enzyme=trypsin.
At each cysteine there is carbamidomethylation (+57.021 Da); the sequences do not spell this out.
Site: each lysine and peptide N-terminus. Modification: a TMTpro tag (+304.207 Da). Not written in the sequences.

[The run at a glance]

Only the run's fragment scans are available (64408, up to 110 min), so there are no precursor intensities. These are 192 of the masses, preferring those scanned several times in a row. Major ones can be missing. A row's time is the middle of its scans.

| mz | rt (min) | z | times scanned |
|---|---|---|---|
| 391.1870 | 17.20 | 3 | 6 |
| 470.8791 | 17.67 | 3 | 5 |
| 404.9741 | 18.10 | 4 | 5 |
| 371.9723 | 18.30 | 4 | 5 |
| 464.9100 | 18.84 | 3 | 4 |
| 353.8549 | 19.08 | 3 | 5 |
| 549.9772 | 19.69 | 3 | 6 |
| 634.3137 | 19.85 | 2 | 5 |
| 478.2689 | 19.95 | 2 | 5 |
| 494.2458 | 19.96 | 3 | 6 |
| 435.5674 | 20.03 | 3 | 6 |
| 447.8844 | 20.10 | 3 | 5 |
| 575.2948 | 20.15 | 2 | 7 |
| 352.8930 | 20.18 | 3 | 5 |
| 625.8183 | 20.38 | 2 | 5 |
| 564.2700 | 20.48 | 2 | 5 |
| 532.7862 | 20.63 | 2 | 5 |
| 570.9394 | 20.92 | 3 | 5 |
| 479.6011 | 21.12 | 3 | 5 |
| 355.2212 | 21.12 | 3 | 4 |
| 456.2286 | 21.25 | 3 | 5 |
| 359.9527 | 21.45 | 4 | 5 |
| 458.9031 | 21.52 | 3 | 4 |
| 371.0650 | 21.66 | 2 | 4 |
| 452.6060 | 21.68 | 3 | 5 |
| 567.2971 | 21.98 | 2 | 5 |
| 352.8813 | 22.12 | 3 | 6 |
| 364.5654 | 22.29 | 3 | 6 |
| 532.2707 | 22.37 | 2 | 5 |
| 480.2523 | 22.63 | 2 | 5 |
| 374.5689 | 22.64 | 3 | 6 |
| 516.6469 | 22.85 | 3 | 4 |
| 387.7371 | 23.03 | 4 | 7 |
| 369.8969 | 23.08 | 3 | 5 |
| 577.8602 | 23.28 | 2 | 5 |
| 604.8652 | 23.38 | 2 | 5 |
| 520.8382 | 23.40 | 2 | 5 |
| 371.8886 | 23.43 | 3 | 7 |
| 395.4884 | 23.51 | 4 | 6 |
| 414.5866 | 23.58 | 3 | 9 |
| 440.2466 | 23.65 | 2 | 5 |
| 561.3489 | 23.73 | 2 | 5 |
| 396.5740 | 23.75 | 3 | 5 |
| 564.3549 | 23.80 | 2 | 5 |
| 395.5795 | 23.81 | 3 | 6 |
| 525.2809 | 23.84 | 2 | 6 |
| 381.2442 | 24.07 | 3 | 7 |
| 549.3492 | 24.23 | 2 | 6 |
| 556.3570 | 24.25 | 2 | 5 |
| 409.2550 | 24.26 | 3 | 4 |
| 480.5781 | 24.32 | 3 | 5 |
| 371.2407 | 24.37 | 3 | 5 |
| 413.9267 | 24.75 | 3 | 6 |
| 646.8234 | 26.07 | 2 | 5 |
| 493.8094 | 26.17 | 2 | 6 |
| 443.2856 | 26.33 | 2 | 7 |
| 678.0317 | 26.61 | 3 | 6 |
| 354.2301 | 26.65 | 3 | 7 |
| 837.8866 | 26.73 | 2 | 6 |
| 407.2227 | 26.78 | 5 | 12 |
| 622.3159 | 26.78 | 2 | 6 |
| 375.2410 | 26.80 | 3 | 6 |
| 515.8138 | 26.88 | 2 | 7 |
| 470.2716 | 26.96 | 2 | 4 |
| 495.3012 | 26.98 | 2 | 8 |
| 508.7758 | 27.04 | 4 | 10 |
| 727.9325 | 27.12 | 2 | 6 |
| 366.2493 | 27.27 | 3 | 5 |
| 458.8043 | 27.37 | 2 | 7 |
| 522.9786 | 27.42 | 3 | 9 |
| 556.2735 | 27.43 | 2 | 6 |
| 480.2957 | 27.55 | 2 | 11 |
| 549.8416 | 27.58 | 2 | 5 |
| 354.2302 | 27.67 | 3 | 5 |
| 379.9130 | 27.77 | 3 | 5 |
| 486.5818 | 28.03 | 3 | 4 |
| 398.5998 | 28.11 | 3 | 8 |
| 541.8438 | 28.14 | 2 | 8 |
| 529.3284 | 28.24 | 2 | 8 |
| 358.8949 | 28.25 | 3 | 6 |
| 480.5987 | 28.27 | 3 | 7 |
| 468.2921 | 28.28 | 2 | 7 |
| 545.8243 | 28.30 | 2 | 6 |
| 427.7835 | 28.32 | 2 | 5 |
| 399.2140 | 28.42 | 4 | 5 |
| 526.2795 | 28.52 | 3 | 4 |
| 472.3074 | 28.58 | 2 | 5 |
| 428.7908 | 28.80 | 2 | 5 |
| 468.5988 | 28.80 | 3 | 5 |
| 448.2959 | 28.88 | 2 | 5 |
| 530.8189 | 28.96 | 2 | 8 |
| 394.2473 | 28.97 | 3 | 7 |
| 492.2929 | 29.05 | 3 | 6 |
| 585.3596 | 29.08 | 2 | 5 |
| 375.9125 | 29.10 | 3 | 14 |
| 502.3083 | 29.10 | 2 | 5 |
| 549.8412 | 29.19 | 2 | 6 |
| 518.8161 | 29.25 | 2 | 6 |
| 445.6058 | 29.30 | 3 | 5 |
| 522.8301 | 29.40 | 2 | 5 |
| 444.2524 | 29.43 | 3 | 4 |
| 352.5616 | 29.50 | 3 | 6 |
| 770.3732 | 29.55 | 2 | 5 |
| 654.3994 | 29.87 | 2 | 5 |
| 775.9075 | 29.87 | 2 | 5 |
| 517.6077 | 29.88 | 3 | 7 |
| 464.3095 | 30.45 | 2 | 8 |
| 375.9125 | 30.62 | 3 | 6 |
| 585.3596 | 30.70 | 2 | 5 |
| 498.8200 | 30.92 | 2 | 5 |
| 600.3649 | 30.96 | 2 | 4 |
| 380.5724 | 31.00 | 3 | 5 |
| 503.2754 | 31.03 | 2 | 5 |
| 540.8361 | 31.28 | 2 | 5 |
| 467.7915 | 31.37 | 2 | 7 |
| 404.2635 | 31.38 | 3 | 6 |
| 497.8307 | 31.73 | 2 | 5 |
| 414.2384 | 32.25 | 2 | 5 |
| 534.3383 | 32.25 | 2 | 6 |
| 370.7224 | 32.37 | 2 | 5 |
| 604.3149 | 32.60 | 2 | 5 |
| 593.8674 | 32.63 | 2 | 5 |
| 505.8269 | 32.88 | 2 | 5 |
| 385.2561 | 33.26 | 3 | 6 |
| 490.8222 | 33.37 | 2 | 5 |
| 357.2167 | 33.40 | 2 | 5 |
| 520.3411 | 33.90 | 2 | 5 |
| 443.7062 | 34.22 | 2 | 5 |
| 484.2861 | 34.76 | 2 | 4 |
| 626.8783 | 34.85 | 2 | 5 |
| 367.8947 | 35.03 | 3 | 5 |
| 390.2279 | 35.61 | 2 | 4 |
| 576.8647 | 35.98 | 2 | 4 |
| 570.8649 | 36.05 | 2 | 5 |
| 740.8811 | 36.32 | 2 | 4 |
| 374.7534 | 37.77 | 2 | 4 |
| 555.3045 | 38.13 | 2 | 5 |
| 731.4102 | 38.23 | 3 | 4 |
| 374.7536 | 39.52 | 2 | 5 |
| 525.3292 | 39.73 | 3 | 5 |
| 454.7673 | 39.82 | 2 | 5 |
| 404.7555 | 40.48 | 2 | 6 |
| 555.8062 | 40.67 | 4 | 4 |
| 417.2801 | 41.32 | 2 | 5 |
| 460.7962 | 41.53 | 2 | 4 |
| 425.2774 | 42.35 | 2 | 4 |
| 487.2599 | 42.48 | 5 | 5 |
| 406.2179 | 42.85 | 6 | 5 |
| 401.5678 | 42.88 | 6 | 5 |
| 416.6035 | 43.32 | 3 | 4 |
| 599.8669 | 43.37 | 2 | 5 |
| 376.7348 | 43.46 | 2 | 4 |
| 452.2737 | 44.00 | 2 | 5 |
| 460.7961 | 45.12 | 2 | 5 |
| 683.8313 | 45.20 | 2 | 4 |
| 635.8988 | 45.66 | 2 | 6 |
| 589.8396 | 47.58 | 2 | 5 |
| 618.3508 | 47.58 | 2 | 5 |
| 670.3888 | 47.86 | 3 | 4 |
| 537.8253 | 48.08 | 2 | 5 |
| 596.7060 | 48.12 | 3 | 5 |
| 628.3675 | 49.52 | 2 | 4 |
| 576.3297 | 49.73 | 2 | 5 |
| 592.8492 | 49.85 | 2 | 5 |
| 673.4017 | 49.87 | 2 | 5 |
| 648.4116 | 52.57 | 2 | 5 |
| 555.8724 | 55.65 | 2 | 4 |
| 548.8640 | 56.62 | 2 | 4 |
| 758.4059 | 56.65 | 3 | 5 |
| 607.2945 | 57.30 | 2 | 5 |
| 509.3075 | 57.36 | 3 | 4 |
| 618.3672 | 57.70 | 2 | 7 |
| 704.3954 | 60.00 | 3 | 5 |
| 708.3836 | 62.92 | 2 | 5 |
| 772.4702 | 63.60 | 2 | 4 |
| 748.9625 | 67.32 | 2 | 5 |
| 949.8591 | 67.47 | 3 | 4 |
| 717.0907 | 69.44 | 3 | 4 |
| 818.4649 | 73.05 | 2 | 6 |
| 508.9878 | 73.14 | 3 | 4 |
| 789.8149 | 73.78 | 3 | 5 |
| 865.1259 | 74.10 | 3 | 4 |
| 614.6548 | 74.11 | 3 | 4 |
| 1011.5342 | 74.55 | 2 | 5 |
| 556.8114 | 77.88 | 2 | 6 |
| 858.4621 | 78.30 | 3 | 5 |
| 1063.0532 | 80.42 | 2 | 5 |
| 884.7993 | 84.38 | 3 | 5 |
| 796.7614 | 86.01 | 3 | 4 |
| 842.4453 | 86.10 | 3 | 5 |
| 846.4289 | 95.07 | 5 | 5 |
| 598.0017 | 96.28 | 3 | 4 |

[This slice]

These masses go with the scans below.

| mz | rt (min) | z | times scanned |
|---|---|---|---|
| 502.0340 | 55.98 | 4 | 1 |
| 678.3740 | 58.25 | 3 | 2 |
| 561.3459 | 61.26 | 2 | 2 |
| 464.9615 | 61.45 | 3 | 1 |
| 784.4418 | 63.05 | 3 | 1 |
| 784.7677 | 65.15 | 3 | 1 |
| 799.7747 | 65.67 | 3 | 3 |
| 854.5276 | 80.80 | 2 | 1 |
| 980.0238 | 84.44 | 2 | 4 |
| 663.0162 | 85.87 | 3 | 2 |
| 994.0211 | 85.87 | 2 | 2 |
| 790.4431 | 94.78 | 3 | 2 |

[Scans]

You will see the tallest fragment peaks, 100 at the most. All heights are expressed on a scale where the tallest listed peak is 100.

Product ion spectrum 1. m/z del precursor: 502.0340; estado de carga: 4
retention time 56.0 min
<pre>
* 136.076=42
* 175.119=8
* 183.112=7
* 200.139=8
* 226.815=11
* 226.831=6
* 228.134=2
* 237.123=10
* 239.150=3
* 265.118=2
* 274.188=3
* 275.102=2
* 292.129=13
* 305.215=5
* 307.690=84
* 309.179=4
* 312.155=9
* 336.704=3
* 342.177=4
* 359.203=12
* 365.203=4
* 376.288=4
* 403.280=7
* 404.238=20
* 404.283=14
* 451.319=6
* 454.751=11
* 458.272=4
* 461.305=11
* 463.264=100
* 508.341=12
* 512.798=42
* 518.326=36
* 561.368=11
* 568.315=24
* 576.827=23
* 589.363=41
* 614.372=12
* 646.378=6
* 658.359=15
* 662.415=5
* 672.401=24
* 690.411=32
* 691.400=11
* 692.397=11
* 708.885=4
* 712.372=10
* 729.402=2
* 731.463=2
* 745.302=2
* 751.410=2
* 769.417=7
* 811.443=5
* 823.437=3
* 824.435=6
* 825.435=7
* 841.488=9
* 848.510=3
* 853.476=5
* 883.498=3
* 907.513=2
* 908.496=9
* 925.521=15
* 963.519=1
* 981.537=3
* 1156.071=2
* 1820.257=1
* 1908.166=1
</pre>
Assignments: 136.076 = Imm-Y; 175.119 = y1+; 200.139 = int QV-CO; 228.134 = int QV; 237.123 = int TY-CO; 265.118 = int TY; 292.129 = int YQ; 305.215 = whole tag; 307.690 = y5++; 309.179 = y8+++; 312.155 = int PVD; 342.177 = y3-NH3+; 359.203 = y3+; 365.203 = y6++; 376.288 = a1+; 404.283 = b1+; 454.751 = y8-NH3++; 461.305 = b2+; 463.264 = y8++; 512.798 = y9++; 518.326 = b3+; 561.368 = a4+; 568.315 = y10-NH3++; 576.827 = y10++; 589.363 = b4+; 614.372 = y5+; 658.359 = y11++; 662.415 = a5+; 672.401 = b5-H2O+; 690.411 = b5+; 708.885 = y12++; 712.372 = y6-NH3+; 729.402 = y6+; 811.443 = y7-NH3+; 853.476 = b6+; 907.513 = y8-H2O+; 908.496 = y8-NH3+; 925.521 = y8+; 963.519 = b7-H2O+; 981.537 = b7+
Peptide: VGGATYQVPVDVRPSR (high, 99%)

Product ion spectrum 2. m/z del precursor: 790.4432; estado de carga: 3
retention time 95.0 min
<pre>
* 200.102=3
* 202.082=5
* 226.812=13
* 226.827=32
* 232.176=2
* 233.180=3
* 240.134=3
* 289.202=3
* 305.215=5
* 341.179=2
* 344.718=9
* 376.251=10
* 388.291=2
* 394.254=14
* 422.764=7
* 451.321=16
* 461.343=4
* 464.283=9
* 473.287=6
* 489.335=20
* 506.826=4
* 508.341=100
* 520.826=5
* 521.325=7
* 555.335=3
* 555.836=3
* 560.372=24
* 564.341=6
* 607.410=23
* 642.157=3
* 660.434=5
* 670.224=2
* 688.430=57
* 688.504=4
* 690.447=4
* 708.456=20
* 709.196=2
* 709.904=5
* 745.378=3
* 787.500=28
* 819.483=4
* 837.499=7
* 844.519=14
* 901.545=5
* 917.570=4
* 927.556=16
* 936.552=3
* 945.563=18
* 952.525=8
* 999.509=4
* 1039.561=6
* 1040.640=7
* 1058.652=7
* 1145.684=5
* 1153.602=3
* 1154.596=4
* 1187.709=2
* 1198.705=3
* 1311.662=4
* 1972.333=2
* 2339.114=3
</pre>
Assignments: 200.102 = int AQ; 202.082 = int NS; 305.215 = whole tag; 376.251 = b1+; 451.321 = y1+; 461.343 = a2+; 489.335 = b2+; 508.341 = y2+; 560.372 = b3+; 607.410 = y3+; 660.434 = a4+; 688.430 = b4+; 690.447 = y4-H2O+; 708.456 = y4+; 787.500 = b5+; 819.483 = y5-H2O+; 837.499 = y5+; 844.519 = b6+; 917.570 = a7+; 927.556 = b7-H2O+; 945.563 = b7+; 952.525 = y6+; 1039.561 = y7+; 1040.640 = b8-H2O+; 1058.652 = b8+; 1145.684 = b9+; 1153.602 = y8+; 1154.596 = y8+ M+1; 1198.705 = b10-H2O+; 1311.662 = y10+
Peptide: AIAQVGTISANSDETVGK (high, 99%)

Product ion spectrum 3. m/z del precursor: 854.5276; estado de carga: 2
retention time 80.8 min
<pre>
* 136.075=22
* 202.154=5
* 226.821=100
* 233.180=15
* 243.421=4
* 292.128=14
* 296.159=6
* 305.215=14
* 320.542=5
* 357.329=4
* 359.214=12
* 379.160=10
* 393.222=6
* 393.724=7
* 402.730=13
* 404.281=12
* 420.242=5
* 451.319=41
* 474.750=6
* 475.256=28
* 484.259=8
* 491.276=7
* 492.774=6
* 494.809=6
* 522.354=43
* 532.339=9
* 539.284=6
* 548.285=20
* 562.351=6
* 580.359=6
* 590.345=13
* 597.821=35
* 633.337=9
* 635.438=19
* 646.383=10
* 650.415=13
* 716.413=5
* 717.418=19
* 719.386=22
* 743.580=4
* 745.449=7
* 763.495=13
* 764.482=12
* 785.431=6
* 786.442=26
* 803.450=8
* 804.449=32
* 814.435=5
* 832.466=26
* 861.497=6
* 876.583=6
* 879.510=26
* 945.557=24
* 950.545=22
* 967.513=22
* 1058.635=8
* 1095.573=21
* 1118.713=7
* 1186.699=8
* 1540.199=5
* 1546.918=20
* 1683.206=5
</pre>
Assignments: 305.215 = whole tag; 420.242 = b1+; 451.319 = y1+; 491.276 = b2+; 522.354 = y2+; 562.351 = a3+; 590.345 = b3+; 650.415 = y3+; 719.386 = b4+; 763.495 = y4+; 832.466 = b5+; 876.583 = y5+; 945.557 = b6+; 1058.635 = b7+; 1118.713 = y7+; 1186.699 = b8+
Peptide: DAVEIIIQAK (high, 99%)
Apparently also in the isolation window: VQNASYQVAAYLADEIAK (3+, m/z 854.80): 532.339 = b2+; 635.438 = y3+; 646.383 = b3+; 717.418 = b4+; 764.482 = y4+; 804.449 = b5+; 879.510 = y5+; 950.545 = y6+; 967.513 = b6+; 1095.573 = b7+

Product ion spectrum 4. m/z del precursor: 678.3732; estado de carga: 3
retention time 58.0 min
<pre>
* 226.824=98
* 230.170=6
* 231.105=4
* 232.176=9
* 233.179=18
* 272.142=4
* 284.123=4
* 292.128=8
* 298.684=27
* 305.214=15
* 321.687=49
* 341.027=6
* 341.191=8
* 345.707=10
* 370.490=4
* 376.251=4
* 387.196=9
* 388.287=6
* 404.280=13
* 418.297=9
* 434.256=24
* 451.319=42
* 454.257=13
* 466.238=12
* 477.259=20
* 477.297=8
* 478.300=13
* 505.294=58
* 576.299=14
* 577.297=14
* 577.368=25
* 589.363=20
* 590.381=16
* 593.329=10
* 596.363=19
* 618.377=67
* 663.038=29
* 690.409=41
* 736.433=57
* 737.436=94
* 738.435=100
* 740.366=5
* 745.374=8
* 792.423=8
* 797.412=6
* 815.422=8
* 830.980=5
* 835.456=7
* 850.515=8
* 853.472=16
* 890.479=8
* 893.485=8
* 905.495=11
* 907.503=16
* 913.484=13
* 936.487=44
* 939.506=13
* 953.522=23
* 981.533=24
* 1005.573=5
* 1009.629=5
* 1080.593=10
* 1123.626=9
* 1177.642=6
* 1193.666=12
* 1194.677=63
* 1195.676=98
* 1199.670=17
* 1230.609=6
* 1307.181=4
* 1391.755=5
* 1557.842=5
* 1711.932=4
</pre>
Relative to scan 1, this peptide measures about 27.99 Da heavier. Recurring here: scan 1's b1+, b4+, b5+, b6+ and b7+. Moved by the same mass, divided by the ion's charge: scan 1's y3+ to 387.196, y5++ to 321.687, y8+ to 953.522, y8++ to 477.259.
Assignments: 305.214 = whole tag; 321.687 = y5++; 387.196 = y3+; 404.280 = b1+; 477.259 = y8++; 589.363 = b4+; 690.409 = b5+; 740.366 = y6-NH3+; 815.422 = y15++; 835.456 = b6-H2O+; 853.472 = b6+; 936.487 = y8-NH3+; 953.522 = y8+; 981.533 = b7+; 1080.593 = b8+; 1177.642 = b9+; 1391.755 = b11+
Peptide: VGGATYQVPVDVRPS[+27.9949]R (fairly high, 85%); else something unlisted (very low, 15%)

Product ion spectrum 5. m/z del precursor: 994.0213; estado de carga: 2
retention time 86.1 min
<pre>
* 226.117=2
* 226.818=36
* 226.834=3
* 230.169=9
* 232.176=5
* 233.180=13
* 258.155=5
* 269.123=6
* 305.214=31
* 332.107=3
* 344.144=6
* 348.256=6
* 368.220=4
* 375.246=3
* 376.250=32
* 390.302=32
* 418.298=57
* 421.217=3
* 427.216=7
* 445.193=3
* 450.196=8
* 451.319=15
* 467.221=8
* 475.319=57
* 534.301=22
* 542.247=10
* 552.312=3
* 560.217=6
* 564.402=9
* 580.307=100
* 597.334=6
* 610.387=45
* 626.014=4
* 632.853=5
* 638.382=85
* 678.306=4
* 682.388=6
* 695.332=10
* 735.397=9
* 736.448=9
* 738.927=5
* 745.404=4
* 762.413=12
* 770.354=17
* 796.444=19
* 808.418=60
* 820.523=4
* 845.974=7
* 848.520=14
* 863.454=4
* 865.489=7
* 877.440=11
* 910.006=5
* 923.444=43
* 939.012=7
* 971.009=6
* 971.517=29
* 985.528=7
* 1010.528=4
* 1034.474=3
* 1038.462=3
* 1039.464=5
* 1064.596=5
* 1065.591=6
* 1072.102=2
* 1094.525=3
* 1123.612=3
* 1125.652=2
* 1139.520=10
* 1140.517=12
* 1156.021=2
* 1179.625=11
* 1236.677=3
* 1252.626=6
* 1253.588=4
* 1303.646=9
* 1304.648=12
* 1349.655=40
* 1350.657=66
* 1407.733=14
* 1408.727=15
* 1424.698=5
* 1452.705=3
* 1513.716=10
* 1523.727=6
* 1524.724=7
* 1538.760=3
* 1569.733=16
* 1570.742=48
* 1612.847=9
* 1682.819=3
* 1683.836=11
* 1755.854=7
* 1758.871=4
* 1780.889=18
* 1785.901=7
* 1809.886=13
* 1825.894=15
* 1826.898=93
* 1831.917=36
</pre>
Assignments: 305.214 = whole tag; 332.107 = int TDD; 344.144 = int DDL; 390.302 = a1+; 418.298 = b1+; 427.216 = int PITD; 445.193 = int ITDD; 450.196 = y3-NH3+; 467.221 = y3+; 475.319 = b2+; 542.247 = int PITDD; 580.307 = y4+; 610.387 = a3+; 638.382 = b3+; 678.306 = y5-NH3+; 695.332 = y5+; 808.418 = y6+; 820.523 = a5+; 848.520 = b5+; 923.444 = y7+; 1038.462 = y8+; 1064.596 = b7+; 1065.591 = b7+ M+1; 1139.520 = y9+; 1140.517 = y9+ M+1; 1179.625 = b8+; 1349.655 = y11+; 1407.733 = b10+; 1408.727 = b10+ M+1; 1569.733 = y13+
Peptide: LGYPITDDLDIYT[+27.9949]R (fairly high, 85%); else something unlisted (very low, 15%)

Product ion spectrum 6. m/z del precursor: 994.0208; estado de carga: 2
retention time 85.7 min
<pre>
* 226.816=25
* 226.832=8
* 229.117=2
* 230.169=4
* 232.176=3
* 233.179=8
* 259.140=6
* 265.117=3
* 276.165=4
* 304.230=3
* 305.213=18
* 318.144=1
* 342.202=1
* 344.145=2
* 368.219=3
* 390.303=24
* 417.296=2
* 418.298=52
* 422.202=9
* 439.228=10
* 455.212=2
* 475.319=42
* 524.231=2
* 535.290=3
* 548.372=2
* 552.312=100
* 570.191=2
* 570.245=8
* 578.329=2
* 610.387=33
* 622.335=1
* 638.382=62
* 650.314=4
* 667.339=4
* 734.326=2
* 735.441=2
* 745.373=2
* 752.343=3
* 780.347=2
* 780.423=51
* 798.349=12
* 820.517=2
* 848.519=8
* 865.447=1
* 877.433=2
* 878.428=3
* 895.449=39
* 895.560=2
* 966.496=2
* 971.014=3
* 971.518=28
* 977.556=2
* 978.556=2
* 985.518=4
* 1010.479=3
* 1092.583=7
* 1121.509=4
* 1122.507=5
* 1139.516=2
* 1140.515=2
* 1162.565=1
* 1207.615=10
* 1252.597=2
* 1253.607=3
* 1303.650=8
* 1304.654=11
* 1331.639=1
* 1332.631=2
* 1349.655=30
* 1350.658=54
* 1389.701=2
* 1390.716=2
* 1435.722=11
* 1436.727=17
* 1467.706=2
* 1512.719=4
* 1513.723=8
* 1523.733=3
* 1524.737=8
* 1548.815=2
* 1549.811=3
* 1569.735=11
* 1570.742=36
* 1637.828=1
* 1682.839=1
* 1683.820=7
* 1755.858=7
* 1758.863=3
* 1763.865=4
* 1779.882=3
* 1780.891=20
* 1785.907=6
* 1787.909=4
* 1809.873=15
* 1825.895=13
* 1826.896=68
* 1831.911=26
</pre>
The same precursor as scan 5 and at about the same time. A modification may sit on another residue here, which would move the fragments between the two sites. Recurring here: that scan's b1+, b2+, b3+, b5+, y9+, y11+ and y13+.
Assignments: 229.117 = int DL; 259.140 = y2-NH3+; 265.117 = int YT; 276.165 = y2+; 305.213 = whole tag; 318.144 = int GYP; 342.202 = int LDI; 344.145 = int DDL; 390.303 = a1+; 418.298 = b1+; 422.202 = y3-NH3+; 439.228 = y3+; 455.212 = int PIT[+27.9949]D; 475.319 = b2+; 535.290 = y4-NH3+; 552.312 = y4+; 610.387 = a3+; 638.382 = b3+; 650.314 = y5-NH3+; 667.339 = y5+; 735.441 = b4+; 780.423 = y6+; 848.519 = b5+; 877.433 = y7-H2O+; 878.428 = y7-NH3+; 895.449 = y7+; 977.556 = b6+; 978.556 = b6+ M+1; 1010.479 = y8+; 1092.583 = b7+; 1121.509 = y9-H2O+; 1122.507 = y9-H2O+ M+1; 1139.516 = y9+; 1140.515 = y9+ M+1; 1207.615 = b8+; 1252.597 = y10+; 1253.607 = y10+ M+1; 1331.639 = y11-H2O+; 1332.631 = y11-NH3+; 1349.655 = y11+; 1435.722 = b10+; 1436.727 = b10+ M+1; 1512.719 = y12+; 1513.723 = y12+ M+1; 1548.815 = b11+; 1549.811 = b11+ M+1; 1569.735 = y13+
Peptide: LGYPIT[+27.9949]DDLDIYTR (fairly high, 90%)

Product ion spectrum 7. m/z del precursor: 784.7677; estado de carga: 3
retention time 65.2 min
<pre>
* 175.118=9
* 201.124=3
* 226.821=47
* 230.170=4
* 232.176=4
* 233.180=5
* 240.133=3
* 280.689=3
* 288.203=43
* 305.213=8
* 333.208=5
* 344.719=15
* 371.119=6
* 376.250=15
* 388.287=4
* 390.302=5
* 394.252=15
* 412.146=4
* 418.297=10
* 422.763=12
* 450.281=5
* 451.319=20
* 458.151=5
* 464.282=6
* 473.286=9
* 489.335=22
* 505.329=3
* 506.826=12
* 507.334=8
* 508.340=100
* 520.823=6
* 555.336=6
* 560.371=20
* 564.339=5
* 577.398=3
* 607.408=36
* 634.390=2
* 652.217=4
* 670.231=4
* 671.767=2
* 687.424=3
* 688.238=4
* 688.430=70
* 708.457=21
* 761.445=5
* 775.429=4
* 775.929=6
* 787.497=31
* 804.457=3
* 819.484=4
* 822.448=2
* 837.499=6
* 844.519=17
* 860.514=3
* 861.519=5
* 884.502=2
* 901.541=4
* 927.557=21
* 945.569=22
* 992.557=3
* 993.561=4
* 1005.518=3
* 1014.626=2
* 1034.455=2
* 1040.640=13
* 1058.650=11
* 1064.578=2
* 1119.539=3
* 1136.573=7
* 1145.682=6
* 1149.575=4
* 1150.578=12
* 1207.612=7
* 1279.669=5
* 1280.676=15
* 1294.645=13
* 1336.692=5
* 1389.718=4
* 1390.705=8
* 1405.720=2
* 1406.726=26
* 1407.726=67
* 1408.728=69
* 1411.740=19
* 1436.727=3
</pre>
Relative to scan 2, the neutral mass is about 17.03 Da lighter. The peaks in common include scan 2's b7+, b8+, b9+, y1+, y2+, y3+, y4+ and y5+. Moved by the same mass: scan 2's y8+ to 1136.573, y10+ to 1294.645.
Assignments: 201.124 = int IS; 305.213 = whole tag; 371.119 = int AN[-17.0265]SD; 376.250 = b1+; 451.319 = y1+; 489.335 = b2+; 508.340 = y2+; 560.371 = b3+; 607.408 = y3+; 688.430 = b4+; 708.457 = y4+; 787.497 = b5+; 819.484 = y5-H2O+; 837.499 = y5+; 844.519 = b6+; 927.557 = b7-H2O+; 945.569 = b7+; 1040.640 = b8-H2O+; 1058.650 = b8+; 1119.539 = y8-NH3+; 1136.573 = y8+; 1145.682 = b9+; 1207.612 = y9+; 1294.645 = y10+; 1389.718 = y11-H2O+; 1390.705 = y11-NH3+; 1407.726 = y11+; 1408.728 = y11+ M+1
Peptide: AIAQVGTISAN[-17.0265]SDETVGK (medium, 70%); else something unlisted (very low, 30%)

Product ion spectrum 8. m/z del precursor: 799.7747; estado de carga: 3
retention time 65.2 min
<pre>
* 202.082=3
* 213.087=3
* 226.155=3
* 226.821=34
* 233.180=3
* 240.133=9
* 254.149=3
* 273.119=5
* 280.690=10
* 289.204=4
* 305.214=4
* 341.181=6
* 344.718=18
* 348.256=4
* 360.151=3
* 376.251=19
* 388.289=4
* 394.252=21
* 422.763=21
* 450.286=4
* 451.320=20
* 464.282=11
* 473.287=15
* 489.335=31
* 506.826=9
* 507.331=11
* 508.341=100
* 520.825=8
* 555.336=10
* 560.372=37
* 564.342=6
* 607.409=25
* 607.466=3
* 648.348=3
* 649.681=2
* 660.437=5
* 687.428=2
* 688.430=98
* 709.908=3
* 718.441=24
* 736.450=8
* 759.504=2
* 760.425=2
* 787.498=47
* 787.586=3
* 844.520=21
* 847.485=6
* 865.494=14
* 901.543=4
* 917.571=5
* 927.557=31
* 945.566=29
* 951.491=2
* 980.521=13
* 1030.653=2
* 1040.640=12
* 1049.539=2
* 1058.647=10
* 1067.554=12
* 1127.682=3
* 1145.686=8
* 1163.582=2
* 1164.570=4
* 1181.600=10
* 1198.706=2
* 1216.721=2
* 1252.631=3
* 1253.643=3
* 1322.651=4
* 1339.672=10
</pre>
Relative to scan 2, the neutral mass is about 27.99 Da heavier. Recurring here: scan 2's b5+, b6+, b7+, b8+, b9+, y1+, y2+ and y3+. Moved by the same mass: scan 2's y4+ to 736.450, y5+ to 865.494, y6+ to 980.521, y7+ to 1067.554, y8+ to 1181.600.
Assignments: 202.082 = int NS; 273.119 = int SAN; 305.214 = whole tag; 348.256 = a1+; 360.151 = int SANS; 376.251 = b1+; 451.320 = y1+; 489.335 = b2+; 508.341 = y2+; 560.372 = b3+; 607.409 = y3+; 660.437 = a4+; 688.430 = b4+; 718.441 = y4-H2O+; 736.450 = y4+; 759.504 = a5+; 787.498 = b5+; 844.520 = b6+; 847.485 = y5-H2O+; 865.494 = y5+; 917.571 = a7+; 927.557 = b7-H2O+; 945.566 = b7+; 980.521 = y6+; 1030.653 = a8+; 1040.640 = b8-H2O+; 1049.539 = y7-H2O+; 1058.647 = b8+; 1067.554 = y7+; 1127.682 = b9-H2O+; 1145.686 = b9+; 1163.582 = y8-H2O+; 1164.570 = y8-NH3+; 1181.600 = y8+; 1198.706 = b10-H2O+; 1216.721 = b10+; 1252.631 = y9+; 1253.643 = y9+ M+1; 1339.672 = y10+
Peptide: AIAQVGTISANSDET[+27.9949]VGK (fairly high, 90%)

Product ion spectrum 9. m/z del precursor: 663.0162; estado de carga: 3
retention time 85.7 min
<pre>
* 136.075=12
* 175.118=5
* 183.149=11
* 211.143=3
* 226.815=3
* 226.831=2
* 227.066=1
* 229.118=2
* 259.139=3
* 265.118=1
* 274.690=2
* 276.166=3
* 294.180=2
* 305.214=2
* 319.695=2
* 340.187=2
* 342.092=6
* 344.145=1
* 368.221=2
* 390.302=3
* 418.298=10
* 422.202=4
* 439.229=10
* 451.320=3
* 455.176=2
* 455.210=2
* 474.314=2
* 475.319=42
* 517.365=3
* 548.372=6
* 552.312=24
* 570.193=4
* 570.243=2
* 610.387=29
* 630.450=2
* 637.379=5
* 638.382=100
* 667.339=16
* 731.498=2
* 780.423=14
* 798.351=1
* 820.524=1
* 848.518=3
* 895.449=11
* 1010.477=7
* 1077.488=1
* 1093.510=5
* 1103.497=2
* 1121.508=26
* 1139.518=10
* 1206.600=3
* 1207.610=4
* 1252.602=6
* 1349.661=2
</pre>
Same neutral mass as scan 6, in a different charge state and at about the same time. Recurring here: scan 6's y4+, y5+, y6+, y7+, y8+, y9+, y10+ and y11+.
Assignments: 136.075 = Imm-Y; 175.118 = y1+; 183.149 = int PI-CO; 211.143 = int PI; 229.118 = int DL; 259.139 = y2-NH3+; 265.118 = int YT; 276.166 = y2+; 305.214 = whole tag; 340.187 = int PIT[+27.9949]; 344.145 = int DDL; 390.302 = a1+; 418.298 = b1+; 422.202 = y3-NH3+; 439.229 = y3+; 455.210 = int PIT[+27.9949]D; 475.319 = b2+; 552.312 = y4+; 570.243 = int PIT[+27.9949]DD; 610.387 = a3+; 638.382 = b3+; 667.339 = y5+; 780.423 = y6+; 820.524 = a5+; 848.518 = b5+; 895.449 = y7+; 1010.477 = y8+; 1121.508 = y9-H2O+; 1139.518 = y9+; 1207.610 = b8+; 1252.602 = y10+; 1349.661 = y11+
Peptide: LGYPIT[+27.9949]DDLDIYTR (fairly high, 90%)

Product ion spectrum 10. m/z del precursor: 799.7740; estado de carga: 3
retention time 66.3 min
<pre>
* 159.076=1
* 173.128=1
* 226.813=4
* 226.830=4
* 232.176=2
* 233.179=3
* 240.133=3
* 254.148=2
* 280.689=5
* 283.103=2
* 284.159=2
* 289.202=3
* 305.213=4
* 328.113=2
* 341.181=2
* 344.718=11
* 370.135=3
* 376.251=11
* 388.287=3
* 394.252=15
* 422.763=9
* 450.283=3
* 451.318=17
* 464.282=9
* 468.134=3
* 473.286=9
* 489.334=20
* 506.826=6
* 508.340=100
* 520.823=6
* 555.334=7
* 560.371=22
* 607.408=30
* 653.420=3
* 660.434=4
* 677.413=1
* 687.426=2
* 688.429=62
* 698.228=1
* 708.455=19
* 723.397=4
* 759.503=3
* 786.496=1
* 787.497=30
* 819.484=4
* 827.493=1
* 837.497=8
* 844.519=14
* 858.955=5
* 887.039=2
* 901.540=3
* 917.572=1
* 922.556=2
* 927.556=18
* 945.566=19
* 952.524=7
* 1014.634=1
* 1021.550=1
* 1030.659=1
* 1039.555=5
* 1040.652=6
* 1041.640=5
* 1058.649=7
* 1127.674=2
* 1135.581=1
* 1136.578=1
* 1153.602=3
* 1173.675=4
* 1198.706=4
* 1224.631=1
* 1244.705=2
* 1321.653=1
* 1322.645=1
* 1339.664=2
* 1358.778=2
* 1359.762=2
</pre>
Same precursor as scan 8. A modification may sit on another residue here, which would move the fragments between the two sites. Shared peaks include that scan's b5+, b6+, b7+, b8+, y1+, y2+, y3+ and y10+.
Assignments: 159.076 = int GT; 305.213 = whole tag; 376.251 = b1+; 451.318 = y1+; 489.334 = b2+; 508.340 = y2+; 560.371 = b3+; 607.408 = y3+; 660.434 = a4+; 688.429 = b4+; 708.455 = y4+; 759.503 = a5+; 787.497 = b5+; 819.484 = y5-H2O+; 827.493 = b6-NH3+; 837.497 = y5+; 844.519 = b6+; 917.572 = a7+; 927.556 = b7-H2O+; 945.566 = b7+; 952.524 = y6+; 1021.550 = y7-H2O+; 1030.659 = a8+; 1039.555 = y7+; 1058.649 = b8+; 1135.581 = y8-H2O+; 1136.578 = y8-NH3+; 1153.602 = y8+; 1173.675 = b9+; 1224.631 = y9+; 1244.705 = b10+; 1321.653 = y10-H2O+; 1322.645 = y10-NH3+; 1339.664 = y10+
Peptide: AIAQVGTIS[+27.9949]ANSDETVGK (fairly high, 90%)

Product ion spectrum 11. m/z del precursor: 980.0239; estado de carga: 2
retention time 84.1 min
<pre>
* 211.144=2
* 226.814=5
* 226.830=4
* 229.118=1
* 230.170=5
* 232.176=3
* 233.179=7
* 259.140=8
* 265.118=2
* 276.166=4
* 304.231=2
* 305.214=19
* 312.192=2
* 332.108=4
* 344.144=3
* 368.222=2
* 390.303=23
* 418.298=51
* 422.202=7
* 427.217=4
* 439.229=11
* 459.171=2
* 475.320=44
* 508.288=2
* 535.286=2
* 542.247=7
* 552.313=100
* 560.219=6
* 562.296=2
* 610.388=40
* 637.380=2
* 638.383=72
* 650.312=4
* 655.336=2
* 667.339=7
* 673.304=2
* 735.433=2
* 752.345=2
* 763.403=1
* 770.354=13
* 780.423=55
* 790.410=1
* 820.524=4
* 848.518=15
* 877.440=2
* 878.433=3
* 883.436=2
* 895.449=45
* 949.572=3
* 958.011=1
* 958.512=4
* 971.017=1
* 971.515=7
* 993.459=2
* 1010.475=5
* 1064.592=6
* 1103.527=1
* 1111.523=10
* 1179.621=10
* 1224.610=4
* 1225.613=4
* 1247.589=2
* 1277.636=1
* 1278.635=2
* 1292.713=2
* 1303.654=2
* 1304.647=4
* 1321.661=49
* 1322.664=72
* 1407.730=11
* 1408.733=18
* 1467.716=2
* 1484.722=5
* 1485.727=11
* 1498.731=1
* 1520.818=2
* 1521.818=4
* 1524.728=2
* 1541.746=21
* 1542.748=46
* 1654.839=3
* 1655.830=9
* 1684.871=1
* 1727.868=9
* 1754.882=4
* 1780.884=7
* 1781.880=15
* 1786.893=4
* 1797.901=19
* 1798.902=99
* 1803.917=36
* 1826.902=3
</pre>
Relative to scan 9, the neutral mass is about 27.99 Da lighter. Shared peaks include that scan's b5+, y2+, y3+, y4+, y5+, y6+, y7+ and y8+. Shifted by that mass: that scan's b8+ to 1179.621, y9+ to 1111.523, y10+ to 1224.610, y11+ to 1321.661.
Assignments: 211.144 = int PI; 229.118 = int DL; 259.140 = y2-NH3+; 265.118 = int YT; 276.166 = y2+; 305.214 = whole tag; 312.192 = int PIT; 332.108 = int TDD; 344.144 = int DDL; 390.303 = a1+; 418.298 = b1+; 422.202 = y3-NH3+; 427.217 = int PITD; 439.229 = y3+; 459.171 = int DDLD; 475.320 = b2+; 535.286 = y4-NH3+; 542.247 = int PITDD; 552.313 = y4+; 610.388 = a3+; 638.383 = b3+; 650.312 = y5-NH3+; 667.339 = y5+; 735.433 = b4+; 763.403 = y6-NH3+; 780.423 = y6+; 820.524 = a5+; 848.518 = b5+; 877.440 = y7-H2O+; 895.449 = y7+; 949.572 = b6+; 971.017 = precursor-H2O++; 971.515 = precursor-NH3++; 993.459 = y8-NH3+; 1010.475 = y8+; 1064.592 = b7+; 1111.523 = y9+; 1179.621 = b8+; 1224.610 = y10+; 1225.613 = y10+ M+1; 1292.713 = b9+; 1303.654 = y11-H2O+; 1321.661 = y11+; 1322.664 = y11+ M+1; 1407.730 = b10+; 1408.733 = b10+ M+1; 1484.722 = y12+; 1520.818 = b11+; 1524.728 = y13-NH3+; 1541.746 = y13+
Peptide: LGYPITDDLDIYTR (high, 99%)

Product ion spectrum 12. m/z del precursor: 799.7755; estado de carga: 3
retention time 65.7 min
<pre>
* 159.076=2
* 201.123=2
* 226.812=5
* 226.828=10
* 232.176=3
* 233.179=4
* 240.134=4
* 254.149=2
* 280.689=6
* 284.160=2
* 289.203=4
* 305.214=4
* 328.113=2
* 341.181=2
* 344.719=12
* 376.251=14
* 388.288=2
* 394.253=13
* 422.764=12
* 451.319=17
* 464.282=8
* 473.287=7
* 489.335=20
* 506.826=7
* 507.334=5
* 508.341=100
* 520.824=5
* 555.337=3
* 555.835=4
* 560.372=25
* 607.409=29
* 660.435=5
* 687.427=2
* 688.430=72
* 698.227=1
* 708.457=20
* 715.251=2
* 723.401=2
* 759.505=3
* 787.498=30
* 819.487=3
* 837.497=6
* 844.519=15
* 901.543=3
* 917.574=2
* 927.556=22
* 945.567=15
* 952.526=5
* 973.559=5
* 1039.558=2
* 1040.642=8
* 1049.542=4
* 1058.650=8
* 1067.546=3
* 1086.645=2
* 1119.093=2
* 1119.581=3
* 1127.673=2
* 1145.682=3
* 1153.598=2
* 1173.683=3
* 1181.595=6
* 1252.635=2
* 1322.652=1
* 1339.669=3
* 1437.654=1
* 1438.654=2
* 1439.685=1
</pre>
Same precursor as scan 8 and at about the same time. A modification may sit on another residue here, which would move the fragments between the two sites. Shared peaks include that scan's b9+, y1+, y2+, y3+, y7+, y8+, y9+ and y10+.
Assignments: 159.076 = int GT; 201.123 = int IS; 305.214 = whole tag; 376.251 = b1+; 451.319 = y1+; 489.335 = b2+; 508.341 = y2+; 560.372 = b3+; 607.409 = y3+; 660.435 = a4+; 688.430 = b4+; 708.457 = y4+; 759.505 = a5+; 787.498 = b5+; 819.487 = y5-H2O+; 837.497 = y5+; 844.519 = b6+; 917.574 = a7+; 927.556 = b7-H2O+; 945.567 = b7+; 952.526 = y6+; 1040.642 = b8-H2O+; 1049.542 = y7-H2O+; 1058.650 = b8+; 1067.546 = y7+; 1127.673 = b9-H2O+; 1145.682 = b9+; 1181.595 = y8+; 1252.635 = y9+; 1339.669 = y10+
Peptide: AIAQVGTISANS[+27.9949]DETVGK (fairly high, 90%)

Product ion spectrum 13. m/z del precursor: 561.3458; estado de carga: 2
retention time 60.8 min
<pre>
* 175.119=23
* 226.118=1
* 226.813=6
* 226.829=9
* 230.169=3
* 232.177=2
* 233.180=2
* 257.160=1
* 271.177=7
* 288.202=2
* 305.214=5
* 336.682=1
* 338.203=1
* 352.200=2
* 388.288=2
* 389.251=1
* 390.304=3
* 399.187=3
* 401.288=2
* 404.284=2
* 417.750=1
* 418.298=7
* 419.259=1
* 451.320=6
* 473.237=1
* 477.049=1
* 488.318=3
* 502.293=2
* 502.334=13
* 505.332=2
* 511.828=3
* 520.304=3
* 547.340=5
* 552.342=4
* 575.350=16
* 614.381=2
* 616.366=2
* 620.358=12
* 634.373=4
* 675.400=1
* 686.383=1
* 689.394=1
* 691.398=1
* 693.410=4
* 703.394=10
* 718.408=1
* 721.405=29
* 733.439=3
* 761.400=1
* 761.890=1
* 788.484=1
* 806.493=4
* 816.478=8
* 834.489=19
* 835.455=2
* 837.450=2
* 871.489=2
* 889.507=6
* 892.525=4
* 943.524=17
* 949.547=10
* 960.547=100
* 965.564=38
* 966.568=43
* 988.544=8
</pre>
Assignments: 175.119 = y1+; 271.177 = y2-NH3+; 288.202 = y2+; 305.214 = whole tag; 390.304 = a1+; 401.288 = y3+; 418.298 = b1+; 488.318 = y4+; 547.340 = b2+; 552.342 = precursor-H2O++; 575.350 = y5+; 616.366 = b3-H2O+; 634.373 = b3+; 686.383 = y6-H2O+; 693.410 = a4+; 703.394 = b4-H2O+; 721.405 = b4+; 806.493 = a5+; 816.478 = b5-H2O+; 834.489 = b5+
Peptide: IESSILR (fairly high, 90%)

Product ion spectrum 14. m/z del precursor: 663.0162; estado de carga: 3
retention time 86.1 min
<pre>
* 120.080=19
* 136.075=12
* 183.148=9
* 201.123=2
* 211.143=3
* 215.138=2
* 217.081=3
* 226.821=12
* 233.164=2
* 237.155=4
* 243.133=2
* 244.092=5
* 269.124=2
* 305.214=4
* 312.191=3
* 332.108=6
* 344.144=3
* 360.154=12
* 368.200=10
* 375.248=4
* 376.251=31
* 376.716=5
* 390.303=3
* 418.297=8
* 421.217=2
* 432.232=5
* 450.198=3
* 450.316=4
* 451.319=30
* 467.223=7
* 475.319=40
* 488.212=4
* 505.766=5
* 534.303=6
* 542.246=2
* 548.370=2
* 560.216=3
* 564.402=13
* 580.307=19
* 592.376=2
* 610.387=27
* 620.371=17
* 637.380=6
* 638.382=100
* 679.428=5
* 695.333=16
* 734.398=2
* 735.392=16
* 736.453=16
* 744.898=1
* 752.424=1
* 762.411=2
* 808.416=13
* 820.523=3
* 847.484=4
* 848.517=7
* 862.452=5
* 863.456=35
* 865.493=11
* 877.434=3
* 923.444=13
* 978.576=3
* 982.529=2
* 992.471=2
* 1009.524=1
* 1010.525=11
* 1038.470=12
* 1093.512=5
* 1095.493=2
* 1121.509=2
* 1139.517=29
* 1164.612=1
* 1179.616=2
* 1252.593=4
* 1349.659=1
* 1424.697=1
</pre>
Same precursor as scan 9 and at about the same time. A modification may sit on another residue here, which would move the fragments between the two sites. The peaks in common include scan 9's b1+, b2+, b3+, b5+, y9+, y10+ and y11+.
Assignments: 136.075 = Imm-Y; 183.148 = int PI-CO; 211.143 = int PI; 215.138 = int IT; 217.081 = int TD; 305.214 = whole tag; 312.191 = int PIT; 332.108 = int TDD; 344.144 = int DDL; 390.303 = a1+; 418.297 = b1+; 450.198 = y3-NH3+; 467.223 = y3+; 475.319 = b2+; 542.246 = int PITDD; 580.307 = y4+; 610.387 = a3+; 620.371 = b3-H2O+; 638.382 = b3+; 695.333 = y5+; 808.416 = y6+; 820.523 = a5+; 848.517 = b5+; 923.444 = y7+; 1038.470 = y8+; 1121.509 = y9-H2O+; 1139.517 = y9+; 1179.616 = b8+; 1252.593 = y10+; 1349.659 = y11+
Peptide: LGYPITDDLDIYT[+27.9949]R (fairly high, 85%); else something unlisted (very low, 15%)

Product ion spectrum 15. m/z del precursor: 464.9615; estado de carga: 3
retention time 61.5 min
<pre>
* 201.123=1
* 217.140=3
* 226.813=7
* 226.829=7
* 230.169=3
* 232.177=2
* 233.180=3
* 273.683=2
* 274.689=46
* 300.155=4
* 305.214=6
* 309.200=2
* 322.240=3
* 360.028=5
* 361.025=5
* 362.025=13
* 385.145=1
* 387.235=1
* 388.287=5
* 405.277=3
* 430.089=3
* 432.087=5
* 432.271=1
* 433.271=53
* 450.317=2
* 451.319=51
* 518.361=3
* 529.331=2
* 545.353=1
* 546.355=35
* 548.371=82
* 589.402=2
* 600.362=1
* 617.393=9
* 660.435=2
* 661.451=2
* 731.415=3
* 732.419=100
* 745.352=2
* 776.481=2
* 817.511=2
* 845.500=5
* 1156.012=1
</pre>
Assignments: 274.689 = y2++; 300.155 = int LAD; 305.214 = whole tag; 405.277 = a1+; 433.271 = b1+; 451.319 = y1+; 518.361 = a2+; 529.331 = b2-NH3+; 546.355 = b2+; 548.371 = y2+; 589.402 = a3+; 600.362 = b3-NH3+; 617.393 = b3+; 661.451 = y3+; 732.419 = b4+; 776.481 = y4+; 817.511 = a5+; 845.500 = b5+
Peptide: QLADLPK (high, 99%)

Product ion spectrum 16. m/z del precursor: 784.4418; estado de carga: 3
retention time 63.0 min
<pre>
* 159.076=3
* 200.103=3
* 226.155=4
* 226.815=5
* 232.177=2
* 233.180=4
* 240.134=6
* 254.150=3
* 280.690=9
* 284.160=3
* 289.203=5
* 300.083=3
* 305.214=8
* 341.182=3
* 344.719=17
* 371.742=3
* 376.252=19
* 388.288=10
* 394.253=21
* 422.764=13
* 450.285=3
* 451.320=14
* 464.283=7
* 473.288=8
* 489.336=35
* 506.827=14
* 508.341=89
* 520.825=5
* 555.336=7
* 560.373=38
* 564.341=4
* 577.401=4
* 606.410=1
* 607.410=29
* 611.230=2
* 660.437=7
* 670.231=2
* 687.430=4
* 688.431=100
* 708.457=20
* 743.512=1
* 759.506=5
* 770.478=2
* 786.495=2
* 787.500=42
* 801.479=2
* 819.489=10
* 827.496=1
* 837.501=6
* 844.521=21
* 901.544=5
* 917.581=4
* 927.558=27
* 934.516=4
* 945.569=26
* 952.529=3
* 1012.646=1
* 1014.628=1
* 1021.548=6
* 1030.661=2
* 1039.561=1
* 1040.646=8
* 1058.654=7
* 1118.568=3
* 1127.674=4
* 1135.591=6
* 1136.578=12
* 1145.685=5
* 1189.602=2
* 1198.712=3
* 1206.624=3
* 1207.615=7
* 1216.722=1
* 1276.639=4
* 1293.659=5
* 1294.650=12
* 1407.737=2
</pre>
Assignments: no ion series assigned
Peptide: unidentified

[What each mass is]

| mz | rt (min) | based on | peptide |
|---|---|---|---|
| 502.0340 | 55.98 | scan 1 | VGGATYQVPVDVRPSR |
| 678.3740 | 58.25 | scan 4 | VGGATYQVPVDVRPS[+27.9949]R |
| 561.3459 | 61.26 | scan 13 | IESSILR |
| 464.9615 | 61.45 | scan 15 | QLADLPK |
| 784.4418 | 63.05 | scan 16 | not assigned |
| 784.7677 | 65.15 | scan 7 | AIAQVGTISAN[-17.0265]SDETVGK (uncertain) |
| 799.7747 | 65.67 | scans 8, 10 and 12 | AIAQVGTISANSDET[+27.9949]VGK |
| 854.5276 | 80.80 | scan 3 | DAVEIIIQAK |
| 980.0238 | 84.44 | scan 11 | LGYPITDDLDIYTR |
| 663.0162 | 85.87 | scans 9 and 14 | LGYPIT[+27.9949]DDLDIYTR |
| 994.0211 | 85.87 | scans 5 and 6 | LGYPIT[+27.9949]DDLDIYTR |
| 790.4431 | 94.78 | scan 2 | AIAQVGTISANSDETVGK |